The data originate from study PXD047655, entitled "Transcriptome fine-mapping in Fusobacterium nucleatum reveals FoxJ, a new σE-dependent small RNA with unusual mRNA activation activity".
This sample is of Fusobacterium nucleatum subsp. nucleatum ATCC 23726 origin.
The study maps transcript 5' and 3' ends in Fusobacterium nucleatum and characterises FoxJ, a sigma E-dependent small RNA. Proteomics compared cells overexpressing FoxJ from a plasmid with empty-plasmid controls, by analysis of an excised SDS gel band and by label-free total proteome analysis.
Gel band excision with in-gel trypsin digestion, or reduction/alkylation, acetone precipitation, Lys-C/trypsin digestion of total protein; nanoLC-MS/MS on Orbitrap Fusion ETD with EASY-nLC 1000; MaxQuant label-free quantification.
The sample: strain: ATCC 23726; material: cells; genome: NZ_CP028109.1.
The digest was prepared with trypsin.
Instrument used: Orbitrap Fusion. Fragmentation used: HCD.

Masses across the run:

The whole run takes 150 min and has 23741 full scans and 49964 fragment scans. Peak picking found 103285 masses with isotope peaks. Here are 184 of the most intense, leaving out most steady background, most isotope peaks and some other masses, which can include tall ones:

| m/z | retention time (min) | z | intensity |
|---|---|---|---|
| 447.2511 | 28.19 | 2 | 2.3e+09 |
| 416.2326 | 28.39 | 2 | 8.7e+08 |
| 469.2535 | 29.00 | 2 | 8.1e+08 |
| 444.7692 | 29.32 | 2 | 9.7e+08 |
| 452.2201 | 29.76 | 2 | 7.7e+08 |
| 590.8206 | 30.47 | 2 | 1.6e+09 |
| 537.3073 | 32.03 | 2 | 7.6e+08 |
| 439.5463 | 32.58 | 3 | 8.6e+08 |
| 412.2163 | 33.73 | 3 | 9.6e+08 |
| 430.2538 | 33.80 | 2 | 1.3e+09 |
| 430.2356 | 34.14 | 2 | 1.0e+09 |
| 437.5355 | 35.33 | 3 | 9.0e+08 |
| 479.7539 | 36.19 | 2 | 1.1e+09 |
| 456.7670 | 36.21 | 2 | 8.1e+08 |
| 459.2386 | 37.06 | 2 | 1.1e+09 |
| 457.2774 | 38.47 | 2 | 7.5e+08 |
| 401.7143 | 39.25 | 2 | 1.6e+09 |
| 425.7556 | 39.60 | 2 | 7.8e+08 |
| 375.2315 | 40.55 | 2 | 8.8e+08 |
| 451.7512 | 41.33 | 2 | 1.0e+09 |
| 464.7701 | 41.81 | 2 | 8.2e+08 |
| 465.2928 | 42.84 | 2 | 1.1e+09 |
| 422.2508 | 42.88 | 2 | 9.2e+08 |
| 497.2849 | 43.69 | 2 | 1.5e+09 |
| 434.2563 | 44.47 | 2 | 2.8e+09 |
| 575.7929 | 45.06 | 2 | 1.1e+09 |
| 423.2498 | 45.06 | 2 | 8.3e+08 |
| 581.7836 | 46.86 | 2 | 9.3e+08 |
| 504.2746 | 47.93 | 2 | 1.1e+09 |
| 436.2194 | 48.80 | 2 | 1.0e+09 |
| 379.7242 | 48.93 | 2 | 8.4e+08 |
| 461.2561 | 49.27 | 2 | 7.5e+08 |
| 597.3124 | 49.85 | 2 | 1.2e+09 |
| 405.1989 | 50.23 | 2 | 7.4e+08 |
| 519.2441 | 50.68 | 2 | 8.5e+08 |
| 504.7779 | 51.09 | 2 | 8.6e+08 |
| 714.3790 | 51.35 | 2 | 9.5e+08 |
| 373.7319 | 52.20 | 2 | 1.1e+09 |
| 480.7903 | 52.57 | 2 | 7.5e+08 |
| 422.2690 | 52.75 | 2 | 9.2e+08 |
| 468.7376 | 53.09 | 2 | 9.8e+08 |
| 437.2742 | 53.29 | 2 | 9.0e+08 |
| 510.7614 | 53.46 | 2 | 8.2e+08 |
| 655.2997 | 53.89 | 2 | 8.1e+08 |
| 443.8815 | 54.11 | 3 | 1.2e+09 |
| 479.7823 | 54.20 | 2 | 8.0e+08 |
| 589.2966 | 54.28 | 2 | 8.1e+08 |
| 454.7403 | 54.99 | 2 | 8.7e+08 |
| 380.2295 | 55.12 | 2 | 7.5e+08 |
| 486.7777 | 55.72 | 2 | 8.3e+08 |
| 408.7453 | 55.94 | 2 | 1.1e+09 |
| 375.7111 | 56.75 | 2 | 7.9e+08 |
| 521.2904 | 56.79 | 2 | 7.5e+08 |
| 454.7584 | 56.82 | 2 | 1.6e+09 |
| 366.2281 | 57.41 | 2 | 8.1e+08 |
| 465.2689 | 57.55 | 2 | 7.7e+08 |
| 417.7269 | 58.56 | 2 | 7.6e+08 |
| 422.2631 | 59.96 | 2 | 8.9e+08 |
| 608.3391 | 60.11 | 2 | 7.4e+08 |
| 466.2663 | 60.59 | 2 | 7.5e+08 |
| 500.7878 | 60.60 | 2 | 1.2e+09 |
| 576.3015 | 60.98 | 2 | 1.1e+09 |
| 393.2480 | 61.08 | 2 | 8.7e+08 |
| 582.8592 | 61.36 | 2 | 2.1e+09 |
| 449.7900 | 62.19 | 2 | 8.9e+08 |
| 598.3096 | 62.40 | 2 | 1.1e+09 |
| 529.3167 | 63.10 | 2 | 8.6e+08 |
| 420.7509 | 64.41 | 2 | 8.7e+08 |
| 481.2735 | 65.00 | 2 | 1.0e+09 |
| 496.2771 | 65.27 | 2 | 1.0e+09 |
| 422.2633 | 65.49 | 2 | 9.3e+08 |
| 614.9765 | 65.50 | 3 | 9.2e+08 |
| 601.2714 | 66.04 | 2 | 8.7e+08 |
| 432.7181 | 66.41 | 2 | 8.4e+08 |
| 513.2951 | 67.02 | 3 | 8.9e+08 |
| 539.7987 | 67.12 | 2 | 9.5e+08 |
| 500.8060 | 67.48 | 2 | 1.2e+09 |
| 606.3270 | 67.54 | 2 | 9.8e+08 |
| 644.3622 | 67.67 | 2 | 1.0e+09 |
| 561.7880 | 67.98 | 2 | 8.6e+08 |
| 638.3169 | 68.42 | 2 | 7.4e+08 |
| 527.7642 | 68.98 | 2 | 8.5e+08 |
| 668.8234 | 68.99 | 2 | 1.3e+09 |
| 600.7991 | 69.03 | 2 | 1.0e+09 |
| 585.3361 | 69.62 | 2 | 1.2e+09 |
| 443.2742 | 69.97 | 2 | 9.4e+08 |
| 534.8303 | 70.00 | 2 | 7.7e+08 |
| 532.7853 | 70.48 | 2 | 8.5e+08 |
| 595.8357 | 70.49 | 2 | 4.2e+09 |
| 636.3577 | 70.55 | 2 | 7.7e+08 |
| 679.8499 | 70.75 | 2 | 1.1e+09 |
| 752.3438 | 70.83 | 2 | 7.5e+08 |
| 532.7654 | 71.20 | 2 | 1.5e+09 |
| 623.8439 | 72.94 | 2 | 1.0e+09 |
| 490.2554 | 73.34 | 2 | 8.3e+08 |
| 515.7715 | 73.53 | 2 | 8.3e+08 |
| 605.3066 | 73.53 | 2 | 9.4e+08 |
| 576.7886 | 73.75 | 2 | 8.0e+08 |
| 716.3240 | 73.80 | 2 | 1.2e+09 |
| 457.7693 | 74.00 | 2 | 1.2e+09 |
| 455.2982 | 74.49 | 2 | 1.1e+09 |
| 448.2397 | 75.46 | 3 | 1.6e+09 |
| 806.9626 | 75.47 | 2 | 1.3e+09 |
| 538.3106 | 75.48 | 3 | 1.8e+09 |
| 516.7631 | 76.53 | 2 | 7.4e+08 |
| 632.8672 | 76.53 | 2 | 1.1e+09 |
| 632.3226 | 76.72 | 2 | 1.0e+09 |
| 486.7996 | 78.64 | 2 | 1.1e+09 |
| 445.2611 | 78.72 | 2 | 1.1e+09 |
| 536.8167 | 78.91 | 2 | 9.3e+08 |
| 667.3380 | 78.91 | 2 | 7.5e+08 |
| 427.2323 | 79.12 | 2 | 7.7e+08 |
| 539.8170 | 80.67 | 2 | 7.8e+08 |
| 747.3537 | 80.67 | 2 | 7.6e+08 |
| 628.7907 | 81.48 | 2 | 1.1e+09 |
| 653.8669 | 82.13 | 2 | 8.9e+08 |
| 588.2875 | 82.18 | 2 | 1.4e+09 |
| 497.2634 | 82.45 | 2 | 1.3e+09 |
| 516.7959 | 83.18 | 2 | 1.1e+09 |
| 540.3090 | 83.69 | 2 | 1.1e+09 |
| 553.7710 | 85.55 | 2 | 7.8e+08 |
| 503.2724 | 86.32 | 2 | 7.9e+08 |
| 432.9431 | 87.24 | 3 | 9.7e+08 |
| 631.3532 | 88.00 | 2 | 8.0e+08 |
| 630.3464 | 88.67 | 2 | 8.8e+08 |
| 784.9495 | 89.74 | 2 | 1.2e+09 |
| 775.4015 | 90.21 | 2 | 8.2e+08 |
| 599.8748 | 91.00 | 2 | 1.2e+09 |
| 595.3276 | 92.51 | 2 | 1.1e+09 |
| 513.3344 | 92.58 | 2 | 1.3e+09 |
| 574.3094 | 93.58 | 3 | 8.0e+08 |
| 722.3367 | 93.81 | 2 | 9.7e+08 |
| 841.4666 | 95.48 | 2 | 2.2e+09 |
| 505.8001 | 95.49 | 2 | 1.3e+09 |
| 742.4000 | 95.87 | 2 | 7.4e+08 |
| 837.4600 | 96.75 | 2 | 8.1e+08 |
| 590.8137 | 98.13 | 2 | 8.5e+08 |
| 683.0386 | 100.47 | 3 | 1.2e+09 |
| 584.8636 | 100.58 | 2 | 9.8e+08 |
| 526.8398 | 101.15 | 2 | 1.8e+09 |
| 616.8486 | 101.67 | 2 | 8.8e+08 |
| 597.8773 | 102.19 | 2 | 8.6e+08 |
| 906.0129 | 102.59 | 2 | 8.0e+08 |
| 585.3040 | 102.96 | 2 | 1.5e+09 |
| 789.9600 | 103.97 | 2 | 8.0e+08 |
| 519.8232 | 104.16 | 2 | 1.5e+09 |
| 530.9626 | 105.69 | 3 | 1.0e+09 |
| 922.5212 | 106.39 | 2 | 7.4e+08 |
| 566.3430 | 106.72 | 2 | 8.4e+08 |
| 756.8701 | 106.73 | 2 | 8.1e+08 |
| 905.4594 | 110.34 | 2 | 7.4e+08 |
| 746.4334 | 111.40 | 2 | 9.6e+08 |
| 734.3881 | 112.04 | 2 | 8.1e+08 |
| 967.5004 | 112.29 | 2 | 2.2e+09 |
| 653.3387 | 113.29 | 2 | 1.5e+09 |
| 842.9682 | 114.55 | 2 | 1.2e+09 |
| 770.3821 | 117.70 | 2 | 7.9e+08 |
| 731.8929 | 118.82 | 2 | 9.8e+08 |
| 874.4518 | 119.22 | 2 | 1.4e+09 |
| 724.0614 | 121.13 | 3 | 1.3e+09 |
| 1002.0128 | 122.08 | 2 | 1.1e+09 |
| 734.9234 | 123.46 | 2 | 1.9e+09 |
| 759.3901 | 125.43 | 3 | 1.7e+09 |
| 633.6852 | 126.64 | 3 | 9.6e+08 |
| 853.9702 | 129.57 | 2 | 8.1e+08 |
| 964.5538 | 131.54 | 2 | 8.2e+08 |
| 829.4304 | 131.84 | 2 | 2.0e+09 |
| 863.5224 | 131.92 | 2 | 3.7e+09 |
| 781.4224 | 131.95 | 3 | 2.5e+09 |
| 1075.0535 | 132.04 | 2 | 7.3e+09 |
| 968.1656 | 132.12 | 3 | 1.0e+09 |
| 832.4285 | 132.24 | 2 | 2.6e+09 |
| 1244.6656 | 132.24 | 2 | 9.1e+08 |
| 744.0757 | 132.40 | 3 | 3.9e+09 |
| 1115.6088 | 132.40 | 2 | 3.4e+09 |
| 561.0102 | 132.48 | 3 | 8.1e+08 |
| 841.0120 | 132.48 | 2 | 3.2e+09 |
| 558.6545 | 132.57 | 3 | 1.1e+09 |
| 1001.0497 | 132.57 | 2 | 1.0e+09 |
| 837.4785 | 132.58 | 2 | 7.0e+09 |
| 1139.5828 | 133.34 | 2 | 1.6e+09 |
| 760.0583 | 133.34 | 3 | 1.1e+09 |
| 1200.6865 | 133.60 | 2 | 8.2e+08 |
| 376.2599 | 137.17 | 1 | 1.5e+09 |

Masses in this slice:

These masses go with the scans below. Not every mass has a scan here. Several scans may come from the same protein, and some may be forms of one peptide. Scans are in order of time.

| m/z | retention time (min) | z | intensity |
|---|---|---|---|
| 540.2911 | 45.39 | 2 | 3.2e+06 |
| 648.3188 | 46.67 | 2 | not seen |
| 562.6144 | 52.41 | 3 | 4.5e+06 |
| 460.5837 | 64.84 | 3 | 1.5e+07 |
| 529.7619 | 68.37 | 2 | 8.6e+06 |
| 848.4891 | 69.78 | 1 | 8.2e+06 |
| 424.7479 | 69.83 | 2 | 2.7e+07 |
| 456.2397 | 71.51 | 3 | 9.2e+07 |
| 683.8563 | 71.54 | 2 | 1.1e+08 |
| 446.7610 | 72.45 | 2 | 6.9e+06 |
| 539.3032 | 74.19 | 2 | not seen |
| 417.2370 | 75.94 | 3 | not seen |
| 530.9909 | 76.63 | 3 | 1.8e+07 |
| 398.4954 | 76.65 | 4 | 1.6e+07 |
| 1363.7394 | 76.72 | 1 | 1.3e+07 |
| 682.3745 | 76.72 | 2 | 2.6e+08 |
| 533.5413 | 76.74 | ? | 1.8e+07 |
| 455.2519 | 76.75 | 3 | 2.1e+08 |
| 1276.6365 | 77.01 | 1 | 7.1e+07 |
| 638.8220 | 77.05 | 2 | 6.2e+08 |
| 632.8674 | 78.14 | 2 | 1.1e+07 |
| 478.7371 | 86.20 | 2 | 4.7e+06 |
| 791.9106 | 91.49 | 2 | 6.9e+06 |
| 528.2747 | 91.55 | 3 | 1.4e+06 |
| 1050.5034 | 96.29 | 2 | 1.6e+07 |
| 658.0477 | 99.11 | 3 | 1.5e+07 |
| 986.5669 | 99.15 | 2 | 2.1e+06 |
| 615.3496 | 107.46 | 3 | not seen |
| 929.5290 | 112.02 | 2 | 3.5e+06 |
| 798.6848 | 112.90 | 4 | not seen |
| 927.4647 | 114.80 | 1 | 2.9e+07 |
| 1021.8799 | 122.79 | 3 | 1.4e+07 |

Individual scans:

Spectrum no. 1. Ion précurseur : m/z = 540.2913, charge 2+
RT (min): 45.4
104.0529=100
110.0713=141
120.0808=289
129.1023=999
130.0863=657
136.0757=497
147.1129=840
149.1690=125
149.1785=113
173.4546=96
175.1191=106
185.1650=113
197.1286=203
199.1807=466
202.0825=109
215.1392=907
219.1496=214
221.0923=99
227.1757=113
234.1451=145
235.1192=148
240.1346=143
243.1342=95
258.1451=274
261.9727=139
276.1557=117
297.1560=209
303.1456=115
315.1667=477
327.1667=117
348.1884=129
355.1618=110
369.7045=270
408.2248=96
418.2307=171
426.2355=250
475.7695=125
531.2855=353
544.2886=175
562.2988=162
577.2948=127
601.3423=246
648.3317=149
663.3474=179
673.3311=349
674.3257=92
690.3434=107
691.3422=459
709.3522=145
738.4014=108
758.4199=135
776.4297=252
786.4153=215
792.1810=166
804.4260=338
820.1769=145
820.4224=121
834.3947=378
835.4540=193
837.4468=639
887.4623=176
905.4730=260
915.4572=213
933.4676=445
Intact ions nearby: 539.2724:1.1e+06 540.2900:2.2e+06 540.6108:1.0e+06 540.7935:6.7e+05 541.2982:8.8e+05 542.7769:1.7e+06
First choice: EIYRELEK
Match confidence: 99%
Source protein: FAD-dependent protein C-terminal domain-containing protein (HMPREF0397_1580, D5REE5)
Ions assigned:
129.1023: y1-H2O
130.0863: y1-NH3
136.0757: immonium Y
147.1129: y1
215.1392: a2
243.1342: b2
258.1451: y2-H2O
276.1557: y2
475.7695: y7++
531.2855: p-H2O++
544.2886: b4-H2O
562.2988: b4
663.3474: a5
673.3311: b5-H2O
691.3422: b5
776.4297: a6
786.4153: b6-H2O
804.4260: b6
820.4224: y6-NH3
837.4468: y6
905.4730: a7
915.4572: b7-H2O
933.4676: b7

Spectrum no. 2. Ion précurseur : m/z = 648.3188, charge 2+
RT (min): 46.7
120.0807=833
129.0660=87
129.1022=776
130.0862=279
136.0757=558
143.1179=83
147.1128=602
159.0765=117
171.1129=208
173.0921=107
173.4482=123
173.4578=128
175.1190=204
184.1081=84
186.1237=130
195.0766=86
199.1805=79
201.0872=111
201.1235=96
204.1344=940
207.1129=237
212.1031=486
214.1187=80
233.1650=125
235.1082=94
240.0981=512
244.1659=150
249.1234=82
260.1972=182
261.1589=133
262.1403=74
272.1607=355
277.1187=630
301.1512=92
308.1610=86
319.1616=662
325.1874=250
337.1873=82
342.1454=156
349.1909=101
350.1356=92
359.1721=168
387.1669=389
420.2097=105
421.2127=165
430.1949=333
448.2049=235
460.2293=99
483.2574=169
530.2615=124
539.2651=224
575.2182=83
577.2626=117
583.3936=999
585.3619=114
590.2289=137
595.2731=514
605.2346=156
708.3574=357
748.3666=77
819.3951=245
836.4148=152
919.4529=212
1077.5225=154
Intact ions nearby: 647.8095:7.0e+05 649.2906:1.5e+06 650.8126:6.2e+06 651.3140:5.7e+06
First choice: (cam)-IGMTQIFEDGK
Match confidence: 70%
Source protein: Large ribosomal subunit protein uL3 (rplC, Q8RIF5), if the peptide is right
Ions assigned:
120.0807: immonium F
129.1022: y1-H2O
130.0862: y1-NH3
143.1179: a1
147.1128: y1
171.1129: b1
186.1237: y2-H2O
204.1344: y2
301.1512: y3-H2O
319.1616: y3
359.1721: b3
430.1949: y4-H2O
448.2049: y4
577.2626: y5-H2O
595.2731: y5
708.3574: y6
819.3951: y7-NH3
836.4148: y7
919.4529: y8-H2O

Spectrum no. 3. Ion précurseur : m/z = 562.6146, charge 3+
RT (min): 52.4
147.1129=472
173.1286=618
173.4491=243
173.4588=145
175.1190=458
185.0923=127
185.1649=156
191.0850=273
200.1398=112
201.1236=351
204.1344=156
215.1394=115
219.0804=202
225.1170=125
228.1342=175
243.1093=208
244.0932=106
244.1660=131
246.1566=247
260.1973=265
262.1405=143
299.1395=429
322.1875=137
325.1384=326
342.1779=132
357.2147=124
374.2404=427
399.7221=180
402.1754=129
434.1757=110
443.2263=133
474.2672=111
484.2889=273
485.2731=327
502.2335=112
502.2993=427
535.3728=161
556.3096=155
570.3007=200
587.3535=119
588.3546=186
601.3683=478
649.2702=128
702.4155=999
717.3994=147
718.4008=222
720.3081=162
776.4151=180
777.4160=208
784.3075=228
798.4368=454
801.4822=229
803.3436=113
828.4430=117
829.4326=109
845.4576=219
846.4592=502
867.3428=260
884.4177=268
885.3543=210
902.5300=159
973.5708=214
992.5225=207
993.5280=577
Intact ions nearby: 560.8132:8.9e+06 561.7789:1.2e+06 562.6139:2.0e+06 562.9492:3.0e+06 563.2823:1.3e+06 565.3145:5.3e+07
First choice: M(ox)AGQHGN(deam)ATVTVQNLK
Match confidence: 80%
Other possibilities: M(ox)AGQ(deam)HGNATVTVQNLK (prob. 10%)
The doubt is over which residue is modified.
Source protein: Large ribosomal subunit protein uL3 (rplC, Q8RIF5)
Ions assigned, taking the likeliest candidate:
147.1129: y1
191.0850: a2
219.0804: b2
244.0932: int GN(deam)A
260.1973: y2
342.1779: int VQN
357.2147: y3-NH3
374.2404: y3
434.1757: b9-H2O++
443.2263: int TVQN
484.2889: y4-H2O
485.2731: y4-NH3
502.2993: y4
601.3683: y5
649.2702: b7-CH4SO
702.4155: y6
720.3081: b8-CH4SO
784.3075: b8
801.4822: y7
867.3428: b9-H2O
885.3543: b9
902.5300: y8
973.5708: y9

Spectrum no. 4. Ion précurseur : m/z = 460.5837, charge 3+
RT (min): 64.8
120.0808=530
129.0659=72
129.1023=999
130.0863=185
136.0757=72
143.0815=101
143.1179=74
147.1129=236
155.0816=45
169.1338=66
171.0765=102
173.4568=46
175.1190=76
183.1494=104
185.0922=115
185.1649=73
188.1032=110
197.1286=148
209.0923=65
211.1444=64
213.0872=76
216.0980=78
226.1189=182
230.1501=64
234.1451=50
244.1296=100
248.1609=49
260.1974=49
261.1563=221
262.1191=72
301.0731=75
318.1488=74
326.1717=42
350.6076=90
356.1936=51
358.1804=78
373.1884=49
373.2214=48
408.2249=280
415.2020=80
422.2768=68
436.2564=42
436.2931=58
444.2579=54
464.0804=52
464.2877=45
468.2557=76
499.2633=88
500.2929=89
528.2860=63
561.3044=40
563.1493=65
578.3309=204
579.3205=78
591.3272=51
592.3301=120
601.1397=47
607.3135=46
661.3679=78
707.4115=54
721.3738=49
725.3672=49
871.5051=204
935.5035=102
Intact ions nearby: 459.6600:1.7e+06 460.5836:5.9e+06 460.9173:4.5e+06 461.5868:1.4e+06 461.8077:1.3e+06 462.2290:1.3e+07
First choice: NTTKPLM(ox)GIFNK
Match confidence: 99%
Source protein: Large ribosomal subunit protein uL3 (rplC, Q8RIF5)
Ions assigned:
120.0808: immonium F
129.1023: y1-H2O
130.0863: y1-NH3
147.1129: y1
188.1032: a2
216.0980: b2
244.1296: y2-NH3
261.1563: y2
318.1488: int LM(ox)G
358.1804: int PLM(ox)
408.2249: y3
415.2020: int PLM(ox)G
436.2564: y8-CH4SO++
468.2557: y8++
528.2860: int PLM(ox)GI
561.3044: y5-NH3
578.3309: y5
661.3679: y6-CH4SO
725.3672: y6
871.5051: y8-CH4SO
935.5035: y8

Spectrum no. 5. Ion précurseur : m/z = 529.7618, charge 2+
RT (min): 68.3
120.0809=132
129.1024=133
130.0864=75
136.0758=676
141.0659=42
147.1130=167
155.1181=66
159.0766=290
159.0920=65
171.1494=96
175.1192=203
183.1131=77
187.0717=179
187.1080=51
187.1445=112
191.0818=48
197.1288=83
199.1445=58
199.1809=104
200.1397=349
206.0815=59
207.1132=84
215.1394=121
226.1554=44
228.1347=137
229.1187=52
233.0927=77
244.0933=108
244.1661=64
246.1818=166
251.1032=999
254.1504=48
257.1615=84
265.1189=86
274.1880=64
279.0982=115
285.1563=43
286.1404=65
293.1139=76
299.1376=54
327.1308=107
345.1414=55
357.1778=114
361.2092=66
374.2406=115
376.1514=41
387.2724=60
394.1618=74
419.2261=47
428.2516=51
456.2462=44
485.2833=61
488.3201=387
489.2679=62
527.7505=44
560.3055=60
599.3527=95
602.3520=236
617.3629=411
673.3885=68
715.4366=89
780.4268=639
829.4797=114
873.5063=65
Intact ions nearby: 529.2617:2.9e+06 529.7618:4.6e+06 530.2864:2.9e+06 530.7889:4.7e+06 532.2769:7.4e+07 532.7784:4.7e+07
First choice: DYYETIVR
Match confidence: 99%
Source protein: N-acetylneuraminate lyase (nanA, D5RBC9)
Ions assigned:
136.0758: immonium Y
175.1192: y1
187.1445: int TI-CO
197.1288: int TI-H2O
215.1394: int TI
251.1032: a2
257.1615: y2-NH3
265.1189: int YE-CO
274.1880: y2
279.0982: b2
293.1139: int YE
376.1514: int YET-H2O
387.2724: y3
394.1618: int YET
488.3201: y4
599.3527: y5-H2O
617.3629: y5
780.4268: y6
Probably co-isolated: DAGTIAGLDVK (2+, m/z 530.29): y1 147.1130, b2 187.0717, b3 244.0933, y2 246.1818, b4 345.1414, y3 361.2092, y6 602.3520, y7 715.4366, y9 873.5063

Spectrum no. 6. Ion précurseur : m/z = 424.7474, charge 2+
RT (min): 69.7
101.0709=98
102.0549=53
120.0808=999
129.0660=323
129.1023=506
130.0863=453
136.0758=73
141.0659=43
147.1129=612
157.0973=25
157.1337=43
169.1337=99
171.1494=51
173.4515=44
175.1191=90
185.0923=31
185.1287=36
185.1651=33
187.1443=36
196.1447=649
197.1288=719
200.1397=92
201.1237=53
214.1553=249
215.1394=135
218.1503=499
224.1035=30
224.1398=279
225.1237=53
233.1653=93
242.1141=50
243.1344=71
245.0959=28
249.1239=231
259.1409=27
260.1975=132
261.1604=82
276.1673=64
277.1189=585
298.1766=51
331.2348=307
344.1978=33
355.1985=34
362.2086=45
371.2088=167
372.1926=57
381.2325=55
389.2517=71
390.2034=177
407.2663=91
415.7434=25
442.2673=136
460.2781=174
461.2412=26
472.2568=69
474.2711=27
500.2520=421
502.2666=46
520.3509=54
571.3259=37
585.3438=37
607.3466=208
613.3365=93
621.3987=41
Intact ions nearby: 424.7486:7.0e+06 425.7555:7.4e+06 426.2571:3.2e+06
First choice: QIFELAK
Match confidence: 99%
Source protein: N-acetylneuraminate lyase (nanA, D5RBC9)
Ions assigned:
101.0709: a1
102.0549: immonium E
120.0808: immonium F
129.1023: y1-H2O
130.0863: y1-NH3
147.1129: y1
157.1337: int LA-CO
185.1287: int LA
200.1397: y2-H2O
201.1237: y2-NH3
214.1553: a2
215.1394: int EL-CO
218.1503: y2
224.1398: b2-H2O
225.1237: b2-NH3
233.1653: int IF-CO
243.1344: int EL
249.1239: int FE-CO
261.1604: int IF
277.1189: int FE
331.2348: y3
371.2088: b3-H2O
372.1926: b3-NH3
390.2034: int IFE
415.7434: p-H2O++
442.2673: y4-H2O
460.2781: y4
461.2412: int FELA
500.2520: b4-H2O
607.3466: y5
613.3365: b5-H2O

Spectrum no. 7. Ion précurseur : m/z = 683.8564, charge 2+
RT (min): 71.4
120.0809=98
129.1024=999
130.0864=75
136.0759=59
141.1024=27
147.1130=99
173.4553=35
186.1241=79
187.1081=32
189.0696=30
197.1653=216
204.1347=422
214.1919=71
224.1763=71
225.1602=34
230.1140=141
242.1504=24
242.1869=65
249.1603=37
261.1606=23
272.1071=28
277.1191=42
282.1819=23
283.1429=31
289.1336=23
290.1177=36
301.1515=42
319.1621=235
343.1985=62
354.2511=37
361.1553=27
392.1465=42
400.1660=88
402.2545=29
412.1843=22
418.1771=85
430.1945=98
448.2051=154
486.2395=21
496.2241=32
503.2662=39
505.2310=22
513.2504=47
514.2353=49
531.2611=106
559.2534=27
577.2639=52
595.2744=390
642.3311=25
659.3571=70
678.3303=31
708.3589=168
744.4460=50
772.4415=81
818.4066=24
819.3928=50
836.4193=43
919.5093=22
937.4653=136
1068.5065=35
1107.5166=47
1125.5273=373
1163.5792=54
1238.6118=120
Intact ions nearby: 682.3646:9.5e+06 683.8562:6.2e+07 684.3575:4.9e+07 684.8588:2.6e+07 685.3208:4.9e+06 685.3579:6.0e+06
First choice: KIGMTQIFEDGK
Match confidence: 99%
Source protein: Large ribosomal subunit protein uL3 (rplC, Q8RIF5)
Ions assigned:
120.0809: immonium F
129.1024: y1-H2O
130.0864: y1-NH3
147.1130: y1
186.1241: y2-H2O
187.1081: y2-NH3
189.0696: int GM
204.1347: y2
214.1919: a2
224.1763: b2-H2O
225.1602: b2-NH3
230.1140: int TQ
242.1504: int QI
242.1869: b2
261.1606: int IF
272.1071: int GMT-H2O
277.1191: int FE
282.1819: b3-NH3
290.1177: int GMT
301.1515: y3-H2O
319.1621: y3
343.1985: int TQI
361.1553: int MTQ
392.1465: int FED
418.1771: int GMTQ
430.1945: y4-H2O
448.2051: y4
505.2310: int IFED
577.2639: y5-H2O
595.2744: y5
642.3311: b6-NH3
659.3571: b6
708.3589: y6
744.4460: a7
772.4415: b7
818.4066: y7-H2O
819.3928: y7-NH3
836.4193: y7
919.5093: b8
937.4653: y8
1068.5065: y9
1107.5166: y10-H2O
1125.5273: y10
1163.5792: b10
1238.6118: y11

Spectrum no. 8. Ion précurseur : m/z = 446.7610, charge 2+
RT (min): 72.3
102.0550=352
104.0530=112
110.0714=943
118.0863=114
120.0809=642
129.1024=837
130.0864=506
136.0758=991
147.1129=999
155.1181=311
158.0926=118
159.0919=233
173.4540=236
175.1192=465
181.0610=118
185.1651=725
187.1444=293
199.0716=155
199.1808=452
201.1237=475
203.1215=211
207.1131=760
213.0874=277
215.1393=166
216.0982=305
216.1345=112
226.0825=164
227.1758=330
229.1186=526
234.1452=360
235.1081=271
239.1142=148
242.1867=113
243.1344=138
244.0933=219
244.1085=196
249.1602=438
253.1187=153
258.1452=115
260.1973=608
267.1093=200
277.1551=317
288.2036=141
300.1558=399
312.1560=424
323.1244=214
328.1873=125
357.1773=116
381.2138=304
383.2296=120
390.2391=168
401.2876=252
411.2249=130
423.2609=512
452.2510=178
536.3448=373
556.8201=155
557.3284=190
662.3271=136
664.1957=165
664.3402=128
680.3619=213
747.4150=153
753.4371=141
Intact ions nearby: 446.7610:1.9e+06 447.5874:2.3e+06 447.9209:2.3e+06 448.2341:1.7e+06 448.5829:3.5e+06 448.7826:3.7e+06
First choice: IVDLAFSK
Match confidence: 95%
Source protein: FAD-dependent protein C-terminal domain-containing protein (HMPREF0397_1580, D5REE5)
Ions assigned:
120.0809: immonium F
129.1024: y1-H2O
130.0864: y1-NH3
147.1129: y1
185.1651: a2
216.1345: y2-H2O
234.1452: y2
300.1558: int DLA
328.1873: b3
381.2138: y3
423.2609: b4-H2O
452.2510: y4
680.3619: y6

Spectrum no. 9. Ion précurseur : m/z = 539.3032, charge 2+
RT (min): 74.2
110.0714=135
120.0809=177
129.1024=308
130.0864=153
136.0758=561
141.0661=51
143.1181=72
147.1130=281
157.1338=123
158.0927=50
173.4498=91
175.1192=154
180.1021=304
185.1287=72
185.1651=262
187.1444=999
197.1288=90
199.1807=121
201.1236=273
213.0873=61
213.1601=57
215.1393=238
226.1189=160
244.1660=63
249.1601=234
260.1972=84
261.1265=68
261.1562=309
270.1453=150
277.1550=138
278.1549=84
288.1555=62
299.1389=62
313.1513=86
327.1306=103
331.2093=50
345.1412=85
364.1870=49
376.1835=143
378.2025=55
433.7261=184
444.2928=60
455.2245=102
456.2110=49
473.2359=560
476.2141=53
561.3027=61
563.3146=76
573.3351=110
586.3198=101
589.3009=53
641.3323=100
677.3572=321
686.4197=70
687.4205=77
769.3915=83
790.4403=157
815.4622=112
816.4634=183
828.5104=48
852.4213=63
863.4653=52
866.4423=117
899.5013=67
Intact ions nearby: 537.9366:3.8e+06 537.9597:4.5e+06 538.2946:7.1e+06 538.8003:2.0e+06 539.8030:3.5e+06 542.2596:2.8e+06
First choice: SSLINSLTSR
Match confidence: 70%
Source protein: Probable GTP-binding protein EngB (engB, Q8RHK1), if the peptide is right
Ions assigned:
158.0927: y1-NH3
175.1192: y1
270.1453: b3-H2O
288.1555: b3
563.3146: y5
677.3572: y6
790.4403: y7

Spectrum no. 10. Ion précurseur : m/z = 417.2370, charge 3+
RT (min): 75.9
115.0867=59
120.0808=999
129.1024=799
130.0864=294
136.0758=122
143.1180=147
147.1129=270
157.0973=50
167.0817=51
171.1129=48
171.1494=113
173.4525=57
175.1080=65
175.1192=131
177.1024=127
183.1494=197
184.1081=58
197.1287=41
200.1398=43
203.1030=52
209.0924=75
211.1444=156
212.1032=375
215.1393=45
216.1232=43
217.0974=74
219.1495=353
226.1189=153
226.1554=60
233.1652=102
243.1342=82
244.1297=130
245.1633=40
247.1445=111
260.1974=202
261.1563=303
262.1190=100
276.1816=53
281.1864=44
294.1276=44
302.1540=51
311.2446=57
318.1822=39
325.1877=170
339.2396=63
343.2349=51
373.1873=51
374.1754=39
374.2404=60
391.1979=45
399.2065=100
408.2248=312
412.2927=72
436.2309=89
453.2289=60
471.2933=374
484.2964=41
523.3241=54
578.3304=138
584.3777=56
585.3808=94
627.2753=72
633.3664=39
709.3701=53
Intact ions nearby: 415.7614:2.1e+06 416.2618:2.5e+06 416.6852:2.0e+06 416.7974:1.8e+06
Compared with scan 4, the neutral mass is about 130.04 Da lighter. Recurring here: scan 4's y1, y2, y3 and y5.
First choice: TTKPLMGIFNK
Match confidence: 99%
Source protein: Large ribosomal subunit protein uL3 (rplC, Q8RIF5)
Ions assigned:
120.0808: immonium F
129.1024: y1-H2O
130.0864: y1-NH3
147.1129: y1
157.0973: b3-H2O++
175.1080: a2
203.1030: b2
244.1297: y2-NH3
261.1563: y2
302.1540: int LMG
318.1822: int GIF
339.2396: int KPL
391.1979: y3-NH3
399.2065: int PLMG
408.2248: y3
523.3241: b5-H2O
578.3304: y5
709.3701: y6

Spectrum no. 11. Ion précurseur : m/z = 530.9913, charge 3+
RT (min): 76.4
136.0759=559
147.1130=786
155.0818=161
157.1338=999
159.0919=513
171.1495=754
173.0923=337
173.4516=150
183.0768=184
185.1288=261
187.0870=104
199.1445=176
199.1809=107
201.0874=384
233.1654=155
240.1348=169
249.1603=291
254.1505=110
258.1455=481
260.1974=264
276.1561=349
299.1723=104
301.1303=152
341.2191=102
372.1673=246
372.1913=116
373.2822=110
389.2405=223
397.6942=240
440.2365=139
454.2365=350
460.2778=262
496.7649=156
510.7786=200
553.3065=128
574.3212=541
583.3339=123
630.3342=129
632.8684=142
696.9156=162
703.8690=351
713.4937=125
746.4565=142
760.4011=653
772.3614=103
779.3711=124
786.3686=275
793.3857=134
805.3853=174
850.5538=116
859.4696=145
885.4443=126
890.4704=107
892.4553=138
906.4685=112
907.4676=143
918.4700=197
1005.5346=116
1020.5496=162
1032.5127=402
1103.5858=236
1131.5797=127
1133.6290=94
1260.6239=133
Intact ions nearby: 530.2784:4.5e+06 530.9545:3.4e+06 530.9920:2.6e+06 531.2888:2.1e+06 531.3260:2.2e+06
First choice: VVKVDAEHNLLLIK
Match confidence: 99%
Source protein: Large ribosomal subunit protein uL3 (rplC, Q8RIF5)
Ions assigned:
147.1130: y1
171.1495: a2
199.1445: b2
260.1974: y2
341.2191: int NLL
373.2822: y3
496.7649: b9++
553.3065: b10++
583.3339: y10++
632.8684: y11++
696.9156: y12++
713.4937: y6
746.4565: y13++
850.5538: y7
Probably co-isolated: EAVWNALEK (2+, m/z 530.28): b2 201.0874, y2 276.1561, y3 389.2405, y4 460.2778, y5 574.3212, y6 760.4011, y7 859.4696

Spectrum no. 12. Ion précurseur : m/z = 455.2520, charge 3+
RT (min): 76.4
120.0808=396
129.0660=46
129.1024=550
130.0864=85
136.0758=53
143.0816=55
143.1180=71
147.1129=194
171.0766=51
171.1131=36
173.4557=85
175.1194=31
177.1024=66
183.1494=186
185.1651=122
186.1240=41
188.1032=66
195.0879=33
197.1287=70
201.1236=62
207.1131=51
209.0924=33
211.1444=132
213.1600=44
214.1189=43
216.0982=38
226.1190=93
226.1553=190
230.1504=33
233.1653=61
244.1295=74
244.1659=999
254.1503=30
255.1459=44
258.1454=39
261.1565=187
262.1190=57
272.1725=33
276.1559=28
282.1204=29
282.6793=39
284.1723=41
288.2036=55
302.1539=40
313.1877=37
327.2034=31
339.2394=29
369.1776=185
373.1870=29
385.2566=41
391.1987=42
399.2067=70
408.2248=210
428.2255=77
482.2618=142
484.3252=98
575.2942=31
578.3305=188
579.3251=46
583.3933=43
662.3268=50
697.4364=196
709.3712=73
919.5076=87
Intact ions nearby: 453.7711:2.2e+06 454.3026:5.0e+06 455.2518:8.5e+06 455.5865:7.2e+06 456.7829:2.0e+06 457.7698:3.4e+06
Relative to scan 4, the neutral mass is about 16.00 Da lighter. Recurring here: scan 4's b2, y1, y2, y3 and y5. Shifted by that mass: scan 4's y6 to 709.3712, y8 to 919.5076.
First choice: NTTKPLMGIFNK
Match confidence: 99%
Source protein: Large ribosomal subunit protein uL3 (rplC, Q8RIF5)
Ions assigned:
120.0808: immonium F
129.1024: y1-H2O
130.0864: y1-NH3
147.1129: y1
188.1032: a2
214.1189: b4-H2O++
216.0982: b2
244.1295: y2-NH3
261.1565: y2
302.1539: int LMG
327.2034: int TKP
339.2394: int KPL
391.1987: y3-NH3
399.2067: int PLMG
408.2248: y3
578.3305: y5
709.3712: y6
919.5076: y8

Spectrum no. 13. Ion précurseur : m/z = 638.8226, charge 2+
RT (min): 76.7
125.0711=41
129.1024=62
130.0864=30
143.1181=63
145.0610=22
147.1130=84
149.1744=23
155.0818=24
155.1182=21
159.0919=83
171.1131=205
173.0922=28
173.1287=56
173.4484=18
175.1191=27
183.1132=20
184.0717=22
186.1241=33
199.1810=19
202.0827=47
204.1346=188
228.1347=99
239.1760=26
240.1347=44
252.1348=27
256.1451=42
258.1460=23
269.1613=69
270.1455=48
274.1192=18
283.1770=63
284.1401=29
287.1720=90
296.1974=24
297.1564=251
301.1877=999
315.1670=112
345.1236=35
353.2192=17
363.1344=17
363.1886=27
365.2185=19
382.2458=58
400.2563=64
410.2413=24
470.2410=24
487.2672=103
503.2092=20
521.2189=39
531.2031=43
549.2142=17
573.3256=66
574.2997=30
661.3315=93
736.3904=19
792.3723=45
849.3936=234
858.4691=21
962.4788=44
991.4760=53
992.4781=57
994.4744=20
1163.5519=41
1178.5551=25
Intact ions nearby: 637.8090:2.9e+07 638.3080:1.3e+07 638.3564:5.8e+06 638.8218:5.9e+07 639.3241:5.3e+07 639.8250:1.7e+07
First choice: LGGSIGMSSWPGK
Match confidence: 99%
Source protein: Large ribosomal subunit protein uL3 (rplC, Q8RIF5)
Ions assigned:
129.1024: y1-H2O
130.0864: y1-NH3
143.1181: a2
145.0610: int GS
147.1130: y1
155.0818: int PG
159.0919: immonium W
171.1131: b2
184.0717: int GGS-H2O
186.1241: y2-H2O
202.0827: int GGS
204.1346: y2
228.1347: b3
240.1347: int GSI-H2O
256.1451: int WP-CO
258.1460: int GSI
274.1192: int SW
283.1770: y3-H2O
284.1401: int WP
287.1720: a4
297.1564: b4-H2O
301.1877: y3
315.1670: b4
363.1344: int GMSS
410.2413: b5-H2O
470.2410: y4-NH3
487.2672: y4
574.2997: y5
661.3315: y6
792.3723: y7
849.3936: y8
962.4788: y9
1163.5519: y12

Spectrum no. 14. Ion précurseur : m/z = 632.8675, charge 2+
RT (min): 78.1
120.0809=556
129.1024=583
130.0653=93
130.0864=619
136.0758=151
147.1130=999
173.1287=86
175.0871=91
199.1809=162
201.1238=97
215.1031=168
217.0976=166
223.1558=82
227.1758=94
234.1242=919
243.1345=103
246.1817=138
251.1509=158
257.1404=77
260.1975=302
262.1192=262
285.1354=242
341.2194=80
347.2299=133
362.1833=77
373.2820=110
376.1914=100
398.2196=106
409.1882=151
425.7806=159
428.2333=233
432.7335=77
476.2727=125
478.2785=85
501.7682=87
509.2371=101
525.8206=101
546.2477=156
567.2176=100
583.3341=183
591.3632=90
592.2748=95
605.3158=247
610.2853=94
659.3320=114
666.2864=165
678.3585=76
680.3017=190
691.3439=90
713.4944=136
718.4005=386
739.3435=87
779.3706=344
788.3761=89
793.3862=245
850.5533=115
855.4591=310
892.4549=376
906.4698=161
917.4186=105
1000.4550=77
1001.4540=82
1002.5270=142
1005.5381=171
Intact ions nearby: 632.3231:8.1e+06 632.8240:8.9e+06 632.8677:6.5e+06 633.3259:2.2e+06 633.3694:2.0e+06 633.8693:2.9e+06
Compared with scan 11, the neutral mass is about 326.23 Da lighter. Shared peaks include scan 11's y1, y2, y3, y6, y7 and y10++.
First choice: VDAEHNLLLIK
Match confidence: 99%
Source protein: Large ribosomal subunit protein uL3 (rplC, Q8RIF5)
Ions assigned:
129.1024: y1-H2O
130.0864: y1-NH3
147.1130: y1
215.1031: b2
260.1975: y2
341.2194: int NLL
373.2820: y3
425.7806: y7++
478.2785: int HNLL
525.8206: y9++
583.3341: y10++
666.2864: b6
713.4944: y6
779.3706: b7
850.5533: y7
892.4549: b8
1005.5381: b9
Probably co-isolated: NFFHLEETVK (2+, m/z 632.32): y2 246.1817, b2 262.1192, y3 347.2299, b3 409.1882, y4 476.2727, b4 546.2477, y5 605.3158, b5 659.3320, y6 718.4005, b6 788.3761, y7 855.4591, b7 917.4186, y8 1002.5270

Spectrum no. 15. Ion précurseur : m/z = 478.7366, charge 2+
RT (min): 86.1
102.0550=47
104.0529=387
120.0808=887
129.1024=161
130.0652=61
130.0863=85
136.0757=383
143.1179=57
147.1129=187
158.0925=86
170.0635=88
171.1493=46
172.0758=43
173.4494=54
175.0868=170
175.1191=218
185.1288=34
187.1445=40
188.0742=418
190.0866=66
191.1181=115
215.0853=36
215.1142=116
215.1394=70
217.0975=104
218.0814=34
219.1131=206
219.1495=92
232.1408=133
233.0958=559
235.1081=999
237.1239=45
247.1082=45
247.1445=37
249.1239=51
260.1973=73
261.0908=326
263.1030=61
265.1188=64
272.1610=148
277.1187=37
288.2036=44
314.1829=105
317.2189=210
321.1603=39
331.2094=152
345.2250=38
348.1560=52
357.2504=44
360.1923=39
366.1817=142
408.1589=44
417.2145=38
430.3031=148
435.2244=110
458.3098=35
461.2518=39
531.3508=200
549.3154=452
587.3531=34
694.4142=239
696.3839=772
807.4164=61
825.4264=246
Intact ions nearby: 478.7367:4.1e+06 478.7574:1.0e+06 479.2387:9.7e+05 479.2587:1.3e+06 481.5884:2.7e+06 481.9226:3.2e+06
First choice: MEFAFVGR
Match confidence: 99%
Source protein: Probable GTP-binding protein EngB (engB, Q8RHK1)
Ions assigned:
102.0550: immonium E
104.0529: immonium M
120.0808: immonium F
158.0925: y1-NH3
175.1191: y1
191.1181: int FA-CO
215.1142: y2-NH3
219.1131: int FA
219.1495: int FV-CO
232.1408: y2
233.0958: a2
247.1445: int FV
249.1239: int EF-CO
261.0908: b2
277.1187: int EF
314.1829: y3-NH3
331.2094: y3
348.1560: int EFA
366.1817: int FAF
408.1589: b3
461.2518: y4-NH3
549.3154: y5
696.3839: y6
807.4164: y7-H2O
825.4264: y7
Probably co-isolated: DFYTLGIK (2+, m/z 478.76): y1 147.1129, y2 260.1973, b2 263.1030, y3 317.2189, y4 430.3031, y5 531.3508, y6 694.4142

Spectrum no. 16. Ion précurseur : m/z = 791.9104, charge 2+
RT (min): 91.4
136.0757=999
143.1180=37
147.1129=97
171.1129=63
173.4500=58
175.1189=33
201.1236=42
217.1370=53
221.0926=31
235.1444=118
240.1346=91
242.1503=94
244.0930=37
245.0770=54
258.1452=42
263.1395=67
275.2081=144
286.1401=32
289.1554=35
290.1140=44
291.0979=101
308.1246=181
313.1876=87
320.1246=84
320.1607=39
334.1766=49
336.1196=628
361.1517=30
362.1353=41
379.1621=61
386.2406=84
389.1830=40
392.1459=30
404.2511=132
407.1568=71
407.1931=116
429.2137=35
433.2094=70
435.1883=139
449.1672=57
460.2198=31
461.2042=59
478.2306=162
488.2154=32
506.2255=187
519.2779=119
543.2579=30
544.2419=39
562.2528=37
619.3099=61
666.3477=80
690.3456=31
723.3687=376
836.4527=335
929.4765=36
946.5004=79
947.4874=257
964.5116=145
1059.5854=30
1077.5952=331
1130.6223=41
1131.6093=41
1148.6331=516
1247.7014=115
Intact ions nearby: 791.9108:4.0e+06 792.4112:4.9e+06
First choice: DGYVALQLGFDEKK
Match confidence: 99%
Source protein: Large ribosomal subunit protein uL3 (rplC, Q8RIF5)
Ions assigned:
136.0757: immonium Y
143.1180: int VA-CO
147.1129: y1
171.1129: int VA
221.0926: int GY
235.1444: int YV-CO
240.1346: int EK-H2O
242.1503: int LQ
245.0770: int DE
258.1452: int EK
263.1395: int YV
275.2081: y2
308.1246: a3
313.1876: int ALQ
320.1246: int GFD
320.1607: int GYV
334.1766: int YVA
336.1196: b3
386.2406: y3-H2O
392.1459: int FDE
404.2511: y3
407.1931: a4
433.2094: int LGFD
435.1883: b4
449.1672: int GFDE
478.2306: a5
488.2154: b5-H2O
506.2255: b5
519.2779: y4
619.3099: b6
666.3477: y5
723.3687: y6
836.4527: y7
946.5004: y8-H2O
947.4874: y8-NH3
964.5116: y8
1059.5854: y9-H2O
1077.5952: y9
1130.6223: y10-H2O
1131.6093: y10-NH3
1148.6331: y10
1247.7014: y11

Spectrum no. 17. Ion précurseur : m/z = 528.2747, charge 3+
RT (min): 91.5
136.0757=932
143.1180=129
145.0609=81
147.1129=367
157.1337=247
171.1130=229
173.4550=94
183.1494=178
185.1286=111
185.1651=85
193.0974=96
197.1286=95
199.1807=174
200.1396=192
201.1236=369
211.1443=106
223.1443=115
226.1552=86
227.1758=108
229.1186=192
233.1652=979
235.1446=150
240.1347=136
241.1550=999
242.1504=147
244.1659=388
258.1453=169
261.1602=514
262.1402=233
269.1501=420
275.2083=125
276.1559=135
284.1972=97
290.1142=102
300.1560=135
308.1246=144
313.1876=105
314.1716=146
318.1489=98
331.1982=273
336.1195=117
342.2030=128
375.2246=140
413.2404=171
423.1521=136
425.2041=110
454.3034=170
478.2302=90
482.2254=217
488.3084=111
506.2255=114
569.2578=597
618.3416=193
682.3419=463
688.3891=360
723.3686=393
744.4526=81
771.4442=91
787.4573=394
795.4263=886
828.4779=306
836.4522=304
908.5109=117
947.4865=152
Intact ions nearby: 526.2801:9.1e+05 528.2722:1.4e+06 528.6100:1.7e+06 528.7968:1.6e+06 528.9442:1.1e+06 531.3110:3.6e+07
The same neutral mass as scan 16, in a different charge state and at about the same time. The peaks in common include scan 16's b3, b5, y1, y2, y6 and y7.
First choice: DGYVALQLGFDEKK
Match confidence: 90%
Source protein: Large ribosomal subunit protein uL3 (rplC, Q8RIF5)
Ions assigned:
136.0757: immonium Y
145.0609: a2
147.1129: y1
275.2083: y2
308.1246: a3
336.1195: b3
478.2302: a5
506.2255: b5
723.3686: y6
836.4522: y7
947.4865: y8-NH3
Probably co-isolated: FLLLSGYDK (2+, m/z 528.29): b2 261.1602, y2 262.1402, y3 425.2041, y4 482.2254, y5 569.2578, y6 682.3419, y7 795.4263, y8 908.5109

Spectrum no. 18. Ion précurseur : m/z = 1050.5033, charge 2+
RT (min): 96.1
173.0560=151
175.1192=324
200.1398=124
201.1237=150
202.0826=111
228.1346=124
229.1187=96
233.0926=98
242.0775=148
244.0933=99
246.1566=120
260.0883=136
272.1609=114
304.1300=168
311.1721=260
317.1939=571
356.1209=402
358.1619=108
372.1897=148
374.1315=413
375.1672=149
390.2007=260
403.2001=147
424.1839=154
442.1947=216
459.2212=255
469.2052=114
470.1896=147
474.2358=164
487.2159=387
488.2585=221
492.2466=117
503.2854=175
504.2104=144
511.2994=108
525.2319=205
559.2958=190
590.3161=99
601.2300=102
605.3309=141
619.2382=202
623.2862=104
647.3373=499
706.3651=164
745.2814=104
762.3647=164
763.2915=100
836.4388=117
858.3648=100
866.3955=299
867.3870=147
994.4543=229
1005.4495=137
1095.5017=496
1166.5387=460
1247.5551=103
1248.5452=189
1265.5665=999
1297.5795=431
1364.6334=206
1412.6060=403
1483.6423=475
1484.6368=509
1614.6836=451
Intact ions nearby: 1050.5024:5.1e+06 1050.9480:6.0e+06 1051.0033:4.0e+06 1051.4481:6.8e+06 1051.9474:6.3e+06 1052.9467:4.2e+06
First choice: GIYSALMVPYNEDGSINEK
Match confidence: 99%
Source protein: N-acetylneuraminate lyase (nanA, D5RBC9)
Ions assigned:
242.0775: int DGS-H2O
260.0883: int DGS
272.1609: int SAL
372.1897: y3-H2O
375.1672: int PYN
390.2007: y3
403.2001: b4-H2O
474.2358: b5-H2O
492.2466: b5
503.2854: y4
504.2104: int PYNE
590.3161: y5
605.3309: b6
619.2382: int PYNED
647.3373: y6
762.3647: y7
1005.4495: y9
1247.5551: y11-H2O
1248.5452: y11-NH3
1265.5665: y11
1364.6334: y12

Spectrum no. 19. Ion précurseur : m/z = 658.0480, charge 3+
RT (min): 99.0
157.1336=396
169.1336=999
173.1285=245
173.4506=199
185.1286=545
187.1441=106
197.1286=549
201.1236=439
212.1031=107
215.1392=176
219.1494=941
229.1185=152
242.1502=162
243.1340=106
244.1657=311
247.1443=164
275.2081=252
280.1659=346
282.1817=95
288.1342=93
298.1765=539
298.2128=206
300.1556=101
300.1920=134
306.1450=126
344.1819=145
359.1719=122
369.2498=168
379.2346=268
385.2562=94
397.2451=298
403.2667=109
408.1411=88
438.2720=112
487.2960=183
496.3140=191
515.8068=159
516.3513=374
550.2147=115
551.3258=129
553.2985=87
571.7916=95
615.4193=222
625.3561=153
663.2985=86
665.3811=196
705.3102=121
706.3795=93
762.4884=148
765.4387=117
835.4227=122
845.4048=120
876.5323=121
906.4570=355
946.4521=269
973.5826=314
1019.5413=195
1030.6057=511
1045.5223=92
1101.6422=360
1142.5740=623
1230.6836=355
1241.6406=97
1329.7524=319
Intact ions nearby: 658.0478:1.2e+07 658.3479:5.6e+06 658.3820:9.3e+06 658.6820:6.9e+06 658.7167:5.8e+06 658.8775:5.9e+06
First choice: FVPVTVVEAGPNFVLQKK
Match confidence: 99%
Source protein: Large ribosomal subunit protein uL3 (rplC, Q8RIF5)
Ions assigned:
219.1494: a2
247.1443: b2
275.2081: y2
280.1659: int PVT-H2O
282.1817: int VTV-H2O
298.1765: int PVT
300.1556: int VEA
300.1920: int VTV
359.1719: int PNF
385.2562: y3-H2O
397.2451: int VPVT
403.2667: y3
487.2960: y8++
496.3140: int PVTVV
515.8068: y9++
516.3513: y4
551.3258: y10++
615.4193: y5
625.3561: int PVTVVE
665.3811: y12++
762.4884: y6
765.4387: y14++
876.5323: y7
973.5826: y8
1030.6057: y9
1101.6422: y10
1230.6836: y11
1329.7524: y12

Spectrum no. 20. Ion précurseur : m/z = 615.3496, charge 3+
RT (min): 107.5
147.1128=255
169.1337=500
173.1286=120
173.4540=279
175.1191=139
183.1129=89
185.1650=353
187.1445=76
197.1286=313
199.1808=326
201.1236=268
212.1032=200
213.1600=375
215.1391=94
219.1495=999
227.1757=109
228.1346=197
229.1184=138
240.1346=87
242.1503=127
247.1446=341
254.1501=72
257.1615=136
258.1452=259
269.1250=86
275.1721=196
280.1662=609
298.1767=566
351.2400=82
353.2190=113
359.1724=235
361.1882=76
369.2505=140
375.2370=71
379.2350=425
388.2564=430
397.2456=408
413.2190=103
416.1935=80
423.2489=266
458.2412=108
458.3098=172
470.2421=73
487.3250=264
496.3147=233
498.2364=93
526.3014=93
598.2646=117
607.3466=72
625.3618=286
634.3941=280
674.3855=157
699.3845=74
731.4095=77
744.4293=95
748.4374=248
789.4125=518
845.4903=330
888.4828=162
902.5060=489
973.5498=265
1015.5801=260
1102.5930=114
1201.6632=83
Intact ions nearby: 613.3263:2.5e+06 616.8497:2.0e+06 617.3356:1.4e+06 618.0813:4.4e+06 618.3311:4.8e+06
Compared with scan 19, the neutral mass is about 128.10 Da lighter. The peaks in common include that scan's b2. Shifted by that mass: scan 19's y2 to 147.1128 (y1 here), y3 to 275.1721 (y2 here), y4 to 388.2564 (y3 here), y5 to 487.3250 (y4 here), y6 to 634.3941 (y5 here).
First choice: FVPVTVVEAGPNFVLQK
Match confidence: 99%
Source protein: Large ribosomal subunit protein uL3 (rplC, Q8RIF5)
Ions assigned:
147.1128: y1
219.1495: a2
247.1446: b2
257.1615: y2-H2O
258.1452: y2-NH3
269.1250: int GPN
275.1721: y2
280.1662: int PVT-H2O
298.1767: int PVT
359.1724: int PNF
361.1882: int NFV
388.2564: y3
397.2456: int VPVT
416.1935: int GPNF
423.2489: y7++
458.2412: int PNFV
487.3250: y4
496.3147: int PVTVV
526.3014: b5-H2O
625.3618: int PVTVVE
634.3941: y5
699.3845: int PNFVLQ
731.4095: y6-NH3
748.4374: y6
845.4903: y7
902.5060: y8
973.5498: y9
1102.5930: y10
1201.6632: y11

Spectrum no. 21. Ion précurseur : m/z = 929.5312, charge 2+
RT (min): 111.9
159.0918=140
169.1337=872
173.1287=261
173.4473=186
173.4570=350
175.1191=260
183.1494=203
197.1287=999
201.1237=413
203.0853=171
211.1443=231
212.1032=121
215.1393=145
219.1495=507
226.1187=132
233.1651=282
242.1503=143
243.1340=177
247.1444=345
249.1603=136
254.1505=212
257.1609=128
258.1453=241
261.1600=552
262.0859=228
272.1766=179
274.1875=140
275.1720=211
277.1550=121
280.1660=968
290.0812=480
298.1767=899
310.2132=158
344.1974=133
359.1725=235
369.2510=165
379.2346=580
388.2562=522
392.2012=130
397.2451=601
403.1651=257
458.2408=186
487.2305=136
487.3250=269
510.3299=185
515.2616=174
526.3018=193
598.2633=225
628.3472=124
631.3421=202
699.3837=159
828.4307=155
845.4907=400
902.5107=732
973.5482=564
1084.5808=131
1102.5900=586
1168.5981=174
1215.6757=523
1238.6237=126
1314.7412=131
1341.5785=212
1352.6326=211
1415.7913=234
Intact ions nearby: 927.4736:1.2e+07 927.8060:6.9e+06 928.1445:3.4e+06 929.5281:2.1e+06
First choice: unassigned

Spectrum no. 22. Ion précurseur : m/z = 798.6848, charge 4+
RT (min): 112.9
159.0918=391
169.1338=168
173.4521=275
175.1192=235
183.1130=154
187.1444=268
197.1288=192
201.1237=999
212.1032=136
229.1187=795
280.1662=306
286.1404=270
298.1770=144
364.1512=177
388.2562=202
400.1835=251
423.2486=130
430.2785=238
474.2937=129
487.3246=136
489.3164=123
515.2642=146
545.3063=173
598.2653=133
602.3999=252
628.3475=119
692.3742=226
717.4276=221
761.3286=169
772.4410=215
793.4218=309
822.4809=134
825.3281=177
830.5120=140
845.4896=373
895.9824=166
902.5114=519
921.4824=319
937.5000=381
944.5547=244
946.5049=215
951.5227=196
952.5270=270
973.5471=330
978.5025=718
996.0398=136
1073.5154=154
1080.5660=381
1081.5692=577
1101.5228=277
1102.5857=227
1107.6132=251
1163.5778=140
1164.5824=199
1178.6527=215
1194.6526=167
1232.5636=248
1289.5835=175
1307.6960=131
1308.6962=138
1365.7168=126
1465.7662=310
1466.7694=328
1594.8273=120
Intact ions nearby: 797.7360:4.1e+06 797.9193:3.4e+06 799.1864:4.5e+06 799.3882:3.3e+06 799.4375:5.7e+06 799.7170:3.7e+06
Against scan 20, this peptide measures about 1347.68 Da heavier. Shared peaks include scan 20's y3, y4, y7, y7++, y8, y9 and y10. Moved by the same mass: scan 20's b2 to 1594.8273 (b14 here).
First choice: KIGMTQIFEDGKFVPVTVVEAGPNFVLQK
Match confidence: 90%
Source protein: Large ribosomal subunit protein uL3 (rplC, Q8RIF5)
Ions assigned:
280.1662: int PVT-H2O
298.1770: int PVT
388.2562: y3
423.2486: y7++
487.3246: y4
772.4410: b7
845.4896: y7
895.9824: b16++
902.5114: y8
937.5000: b17-H2O++
946.5049: b17++
973.5471: y9
996.0398: b18++
1102.5857: y10
1163.5778: b10
1164.5824: b10 13C
1466.7694: y27-H2O++
1594.8273: b14

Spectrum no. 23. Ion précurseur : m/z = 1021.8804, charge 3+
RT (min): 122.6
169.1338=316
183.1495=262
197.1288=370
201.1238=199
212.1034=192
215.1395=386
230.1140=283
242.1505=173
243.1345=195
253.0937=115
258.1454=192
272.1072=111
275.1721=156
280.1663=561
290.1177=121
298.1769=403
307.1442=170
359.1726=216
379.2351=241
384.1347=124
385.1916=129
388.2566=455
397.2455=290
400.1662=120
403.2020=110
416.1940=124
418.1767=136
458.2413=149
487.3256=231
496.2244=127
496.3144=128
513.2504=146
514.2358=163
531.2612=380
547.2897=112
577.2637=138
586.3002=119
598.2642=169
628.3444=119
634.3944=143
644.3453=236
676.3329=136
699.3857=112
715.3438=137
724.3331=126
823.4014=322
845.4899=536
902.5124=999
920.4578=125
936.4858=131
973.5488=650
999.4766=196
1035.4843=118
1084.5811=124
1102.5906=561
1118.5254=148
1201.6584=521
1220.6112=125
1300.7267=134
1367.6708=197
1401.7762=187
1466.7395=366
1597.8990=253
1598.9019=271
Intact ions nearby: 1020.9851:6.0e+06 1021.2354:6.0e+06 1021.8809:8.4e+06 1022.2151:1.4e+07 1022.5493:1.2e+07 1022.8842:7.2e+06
Relative to scan 22, this peptide measures about 128.09 Da lighter. Recurring here: scan 22's y3, y4, y7, y8, y9 and y10. Shifted by that mass: that scan's b7 to 644.3453 (b6 here), b10 to 1035.4843 (b9 here), b14 to 1466.7395 (b13 here).
First choice: IGMTQIFEDGKFVPVTVVEAGPNFVLQK
Match confidence: 99%
Source protein: Large ribosomal subunit protein uL3 (rplC, Q8RIF5)
Ions assigned:
169.1338: int VP-CO
197.1288: int VP
201.1238: int VT
212.1034: int PN
230.1140: int TQ
242.1505: int QI
258.1454: y2-NH3
272.1072: int GMT-H2O
275.1721: y2
280.1663: int PVT-H2O
290.1177: int GMT
298.1769: int PVT
359.1726: int PNF
385.1916: b4-H2O
388.2566: y3
397.2455: int VPVT
403.2020: b4
416.1940: int GPNF
418.1767: int GMTQ
458.2413: int PNFV
487.3256: y4
496.3144: int PVTVV
513.2504: b5-H2O
514.2358: b5-NH3
531.2612: b5
634.3944: y5
644.3453: b6
699.3857: int PNFVLQ
845.4899: y7
902.5124: y8
920.4578: b8
973.5488: y9
1035.4843: b9
1084.5811: y10-H2O
1102.5906: y10
1201.6584: y11
1220.6112: b11
1300.7267: y12
1367.6708: b12
1401.7762: y13
1466.7395: b13
1597.8990: y15
1598.9019: y15 13C

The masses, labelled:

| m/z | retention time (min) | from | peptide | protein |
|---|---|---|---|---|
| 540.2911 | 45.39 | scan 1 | EIYRELEK | FAD-dependent protein C-terminal domain-containing protein (D5REE5) |
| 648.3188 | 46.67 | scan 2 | (cam)-IGMTQIFEDGK (uncertain) | rplC, if the peptide is right |
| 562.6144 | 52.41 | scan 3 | M(ox)AGQHGN(deam)ATVTVQNLK (site uncertain) | rplC |
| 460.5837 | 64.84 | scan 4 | NTTKPLM(ox)GIFNK | rplC |
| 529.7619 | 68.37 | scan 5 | DYYETIVR | nanA |
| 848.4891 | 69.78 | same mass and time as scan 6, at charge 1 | QIFELAK | nanA |
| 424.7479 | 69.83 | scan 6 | QIFELAK | nanA |
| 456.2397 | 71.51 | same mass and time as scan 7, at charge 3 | KIGMTQIFEDGK | rplC |
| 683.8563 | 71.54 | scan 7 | KIGMTQIFEDGK | rplC |
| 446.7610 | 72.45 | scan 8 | IVDLAFSK | FAD-dependent protein C-terminal domain-containing protein (D5REE5) |
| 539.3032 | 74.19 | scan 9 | SSLINSLTSR (uncertain) | engB, if the peptide is right |
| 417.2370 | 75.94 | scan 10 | TTKPLMGIFNK | rplC |
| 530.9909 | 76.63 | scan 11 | VVKVDAEHNLLLIK | rplC |
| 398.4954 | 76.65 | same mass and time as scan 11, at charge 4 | VVKVDAEHNLLLIK | rplC |
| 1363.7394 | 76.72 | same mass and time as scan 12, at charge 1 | NTTKPLMGIFNK | rplC |
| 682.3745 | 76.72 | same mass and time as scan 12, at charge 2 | NTTKPLMGIFNK | rplC |
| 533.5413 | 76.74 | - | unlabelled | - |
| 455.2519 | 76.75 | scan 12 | NTTKPLMGIFNK | rplC |
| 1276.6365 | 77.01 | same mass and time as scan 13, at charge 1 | LGGSIGMSSWPGK | rplC |
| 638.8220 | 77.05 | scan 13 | LGGSIGMSSWPGK | rplC |
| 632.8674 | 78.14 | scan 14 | VDAEHNLLLIK | rplC |
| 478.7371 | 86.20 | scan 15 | MEFAFVGR | engB |
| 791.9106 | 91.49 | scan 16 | DGYVALQLGFDEKK | rplC |
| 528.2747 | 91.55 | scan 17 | DGYVALQLGFDEKK | rplC |
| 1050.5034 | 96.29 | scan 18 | GIYSALMVPYNEDGSINEK | nanA |
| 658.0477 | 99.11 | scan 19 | FVPVTVVEAGPNFVLQKK | rplC |
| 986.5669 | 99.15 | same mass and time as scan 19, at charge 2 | FVPVTVVEAGPNFVLQKK | rplC |
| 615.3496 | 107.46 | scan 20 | FVPVTVVEAGPNFVLQK | rplC |
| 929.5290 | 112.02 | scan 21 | unlabelled | - |
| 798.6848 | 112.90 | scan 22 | KIGMTQIFEDGKFVPVTVVEAGPNFVLQK | rplC |
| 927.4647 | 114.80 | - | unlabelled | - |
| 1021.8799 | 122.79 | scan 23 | IGMTQIFEDGKFVPVTVVEAGPNFVLQK | rplC |

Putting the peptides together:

- Scans 1 and 8: 2 peptides of FAD-dependent protein C-terminal domain-containing protein (HMPREF0397_1580, D5REE5). These scans cover residues 19-26 and 517-524 of its 527 residues.
- Scans 3, 4, 7, 10, 11, 12, 13, 14, 16, 17, 19, 20, 22 and 23: 12 peptides of Large ribosomal subunit protein uL3 (rplC, Q8RIF5). These scans cover residues 8-37, 42-55, 58-69, 141-153 and 160-189 of its 211 residues. Scan 2 may belong here too.
- Scans 5, 6 and 18: 3 peptides of N-acetylneuraminate lyase (nanA, D5RBC9). These scans cover residues 3-21, 117-124 and 215-221 of its 290 residues.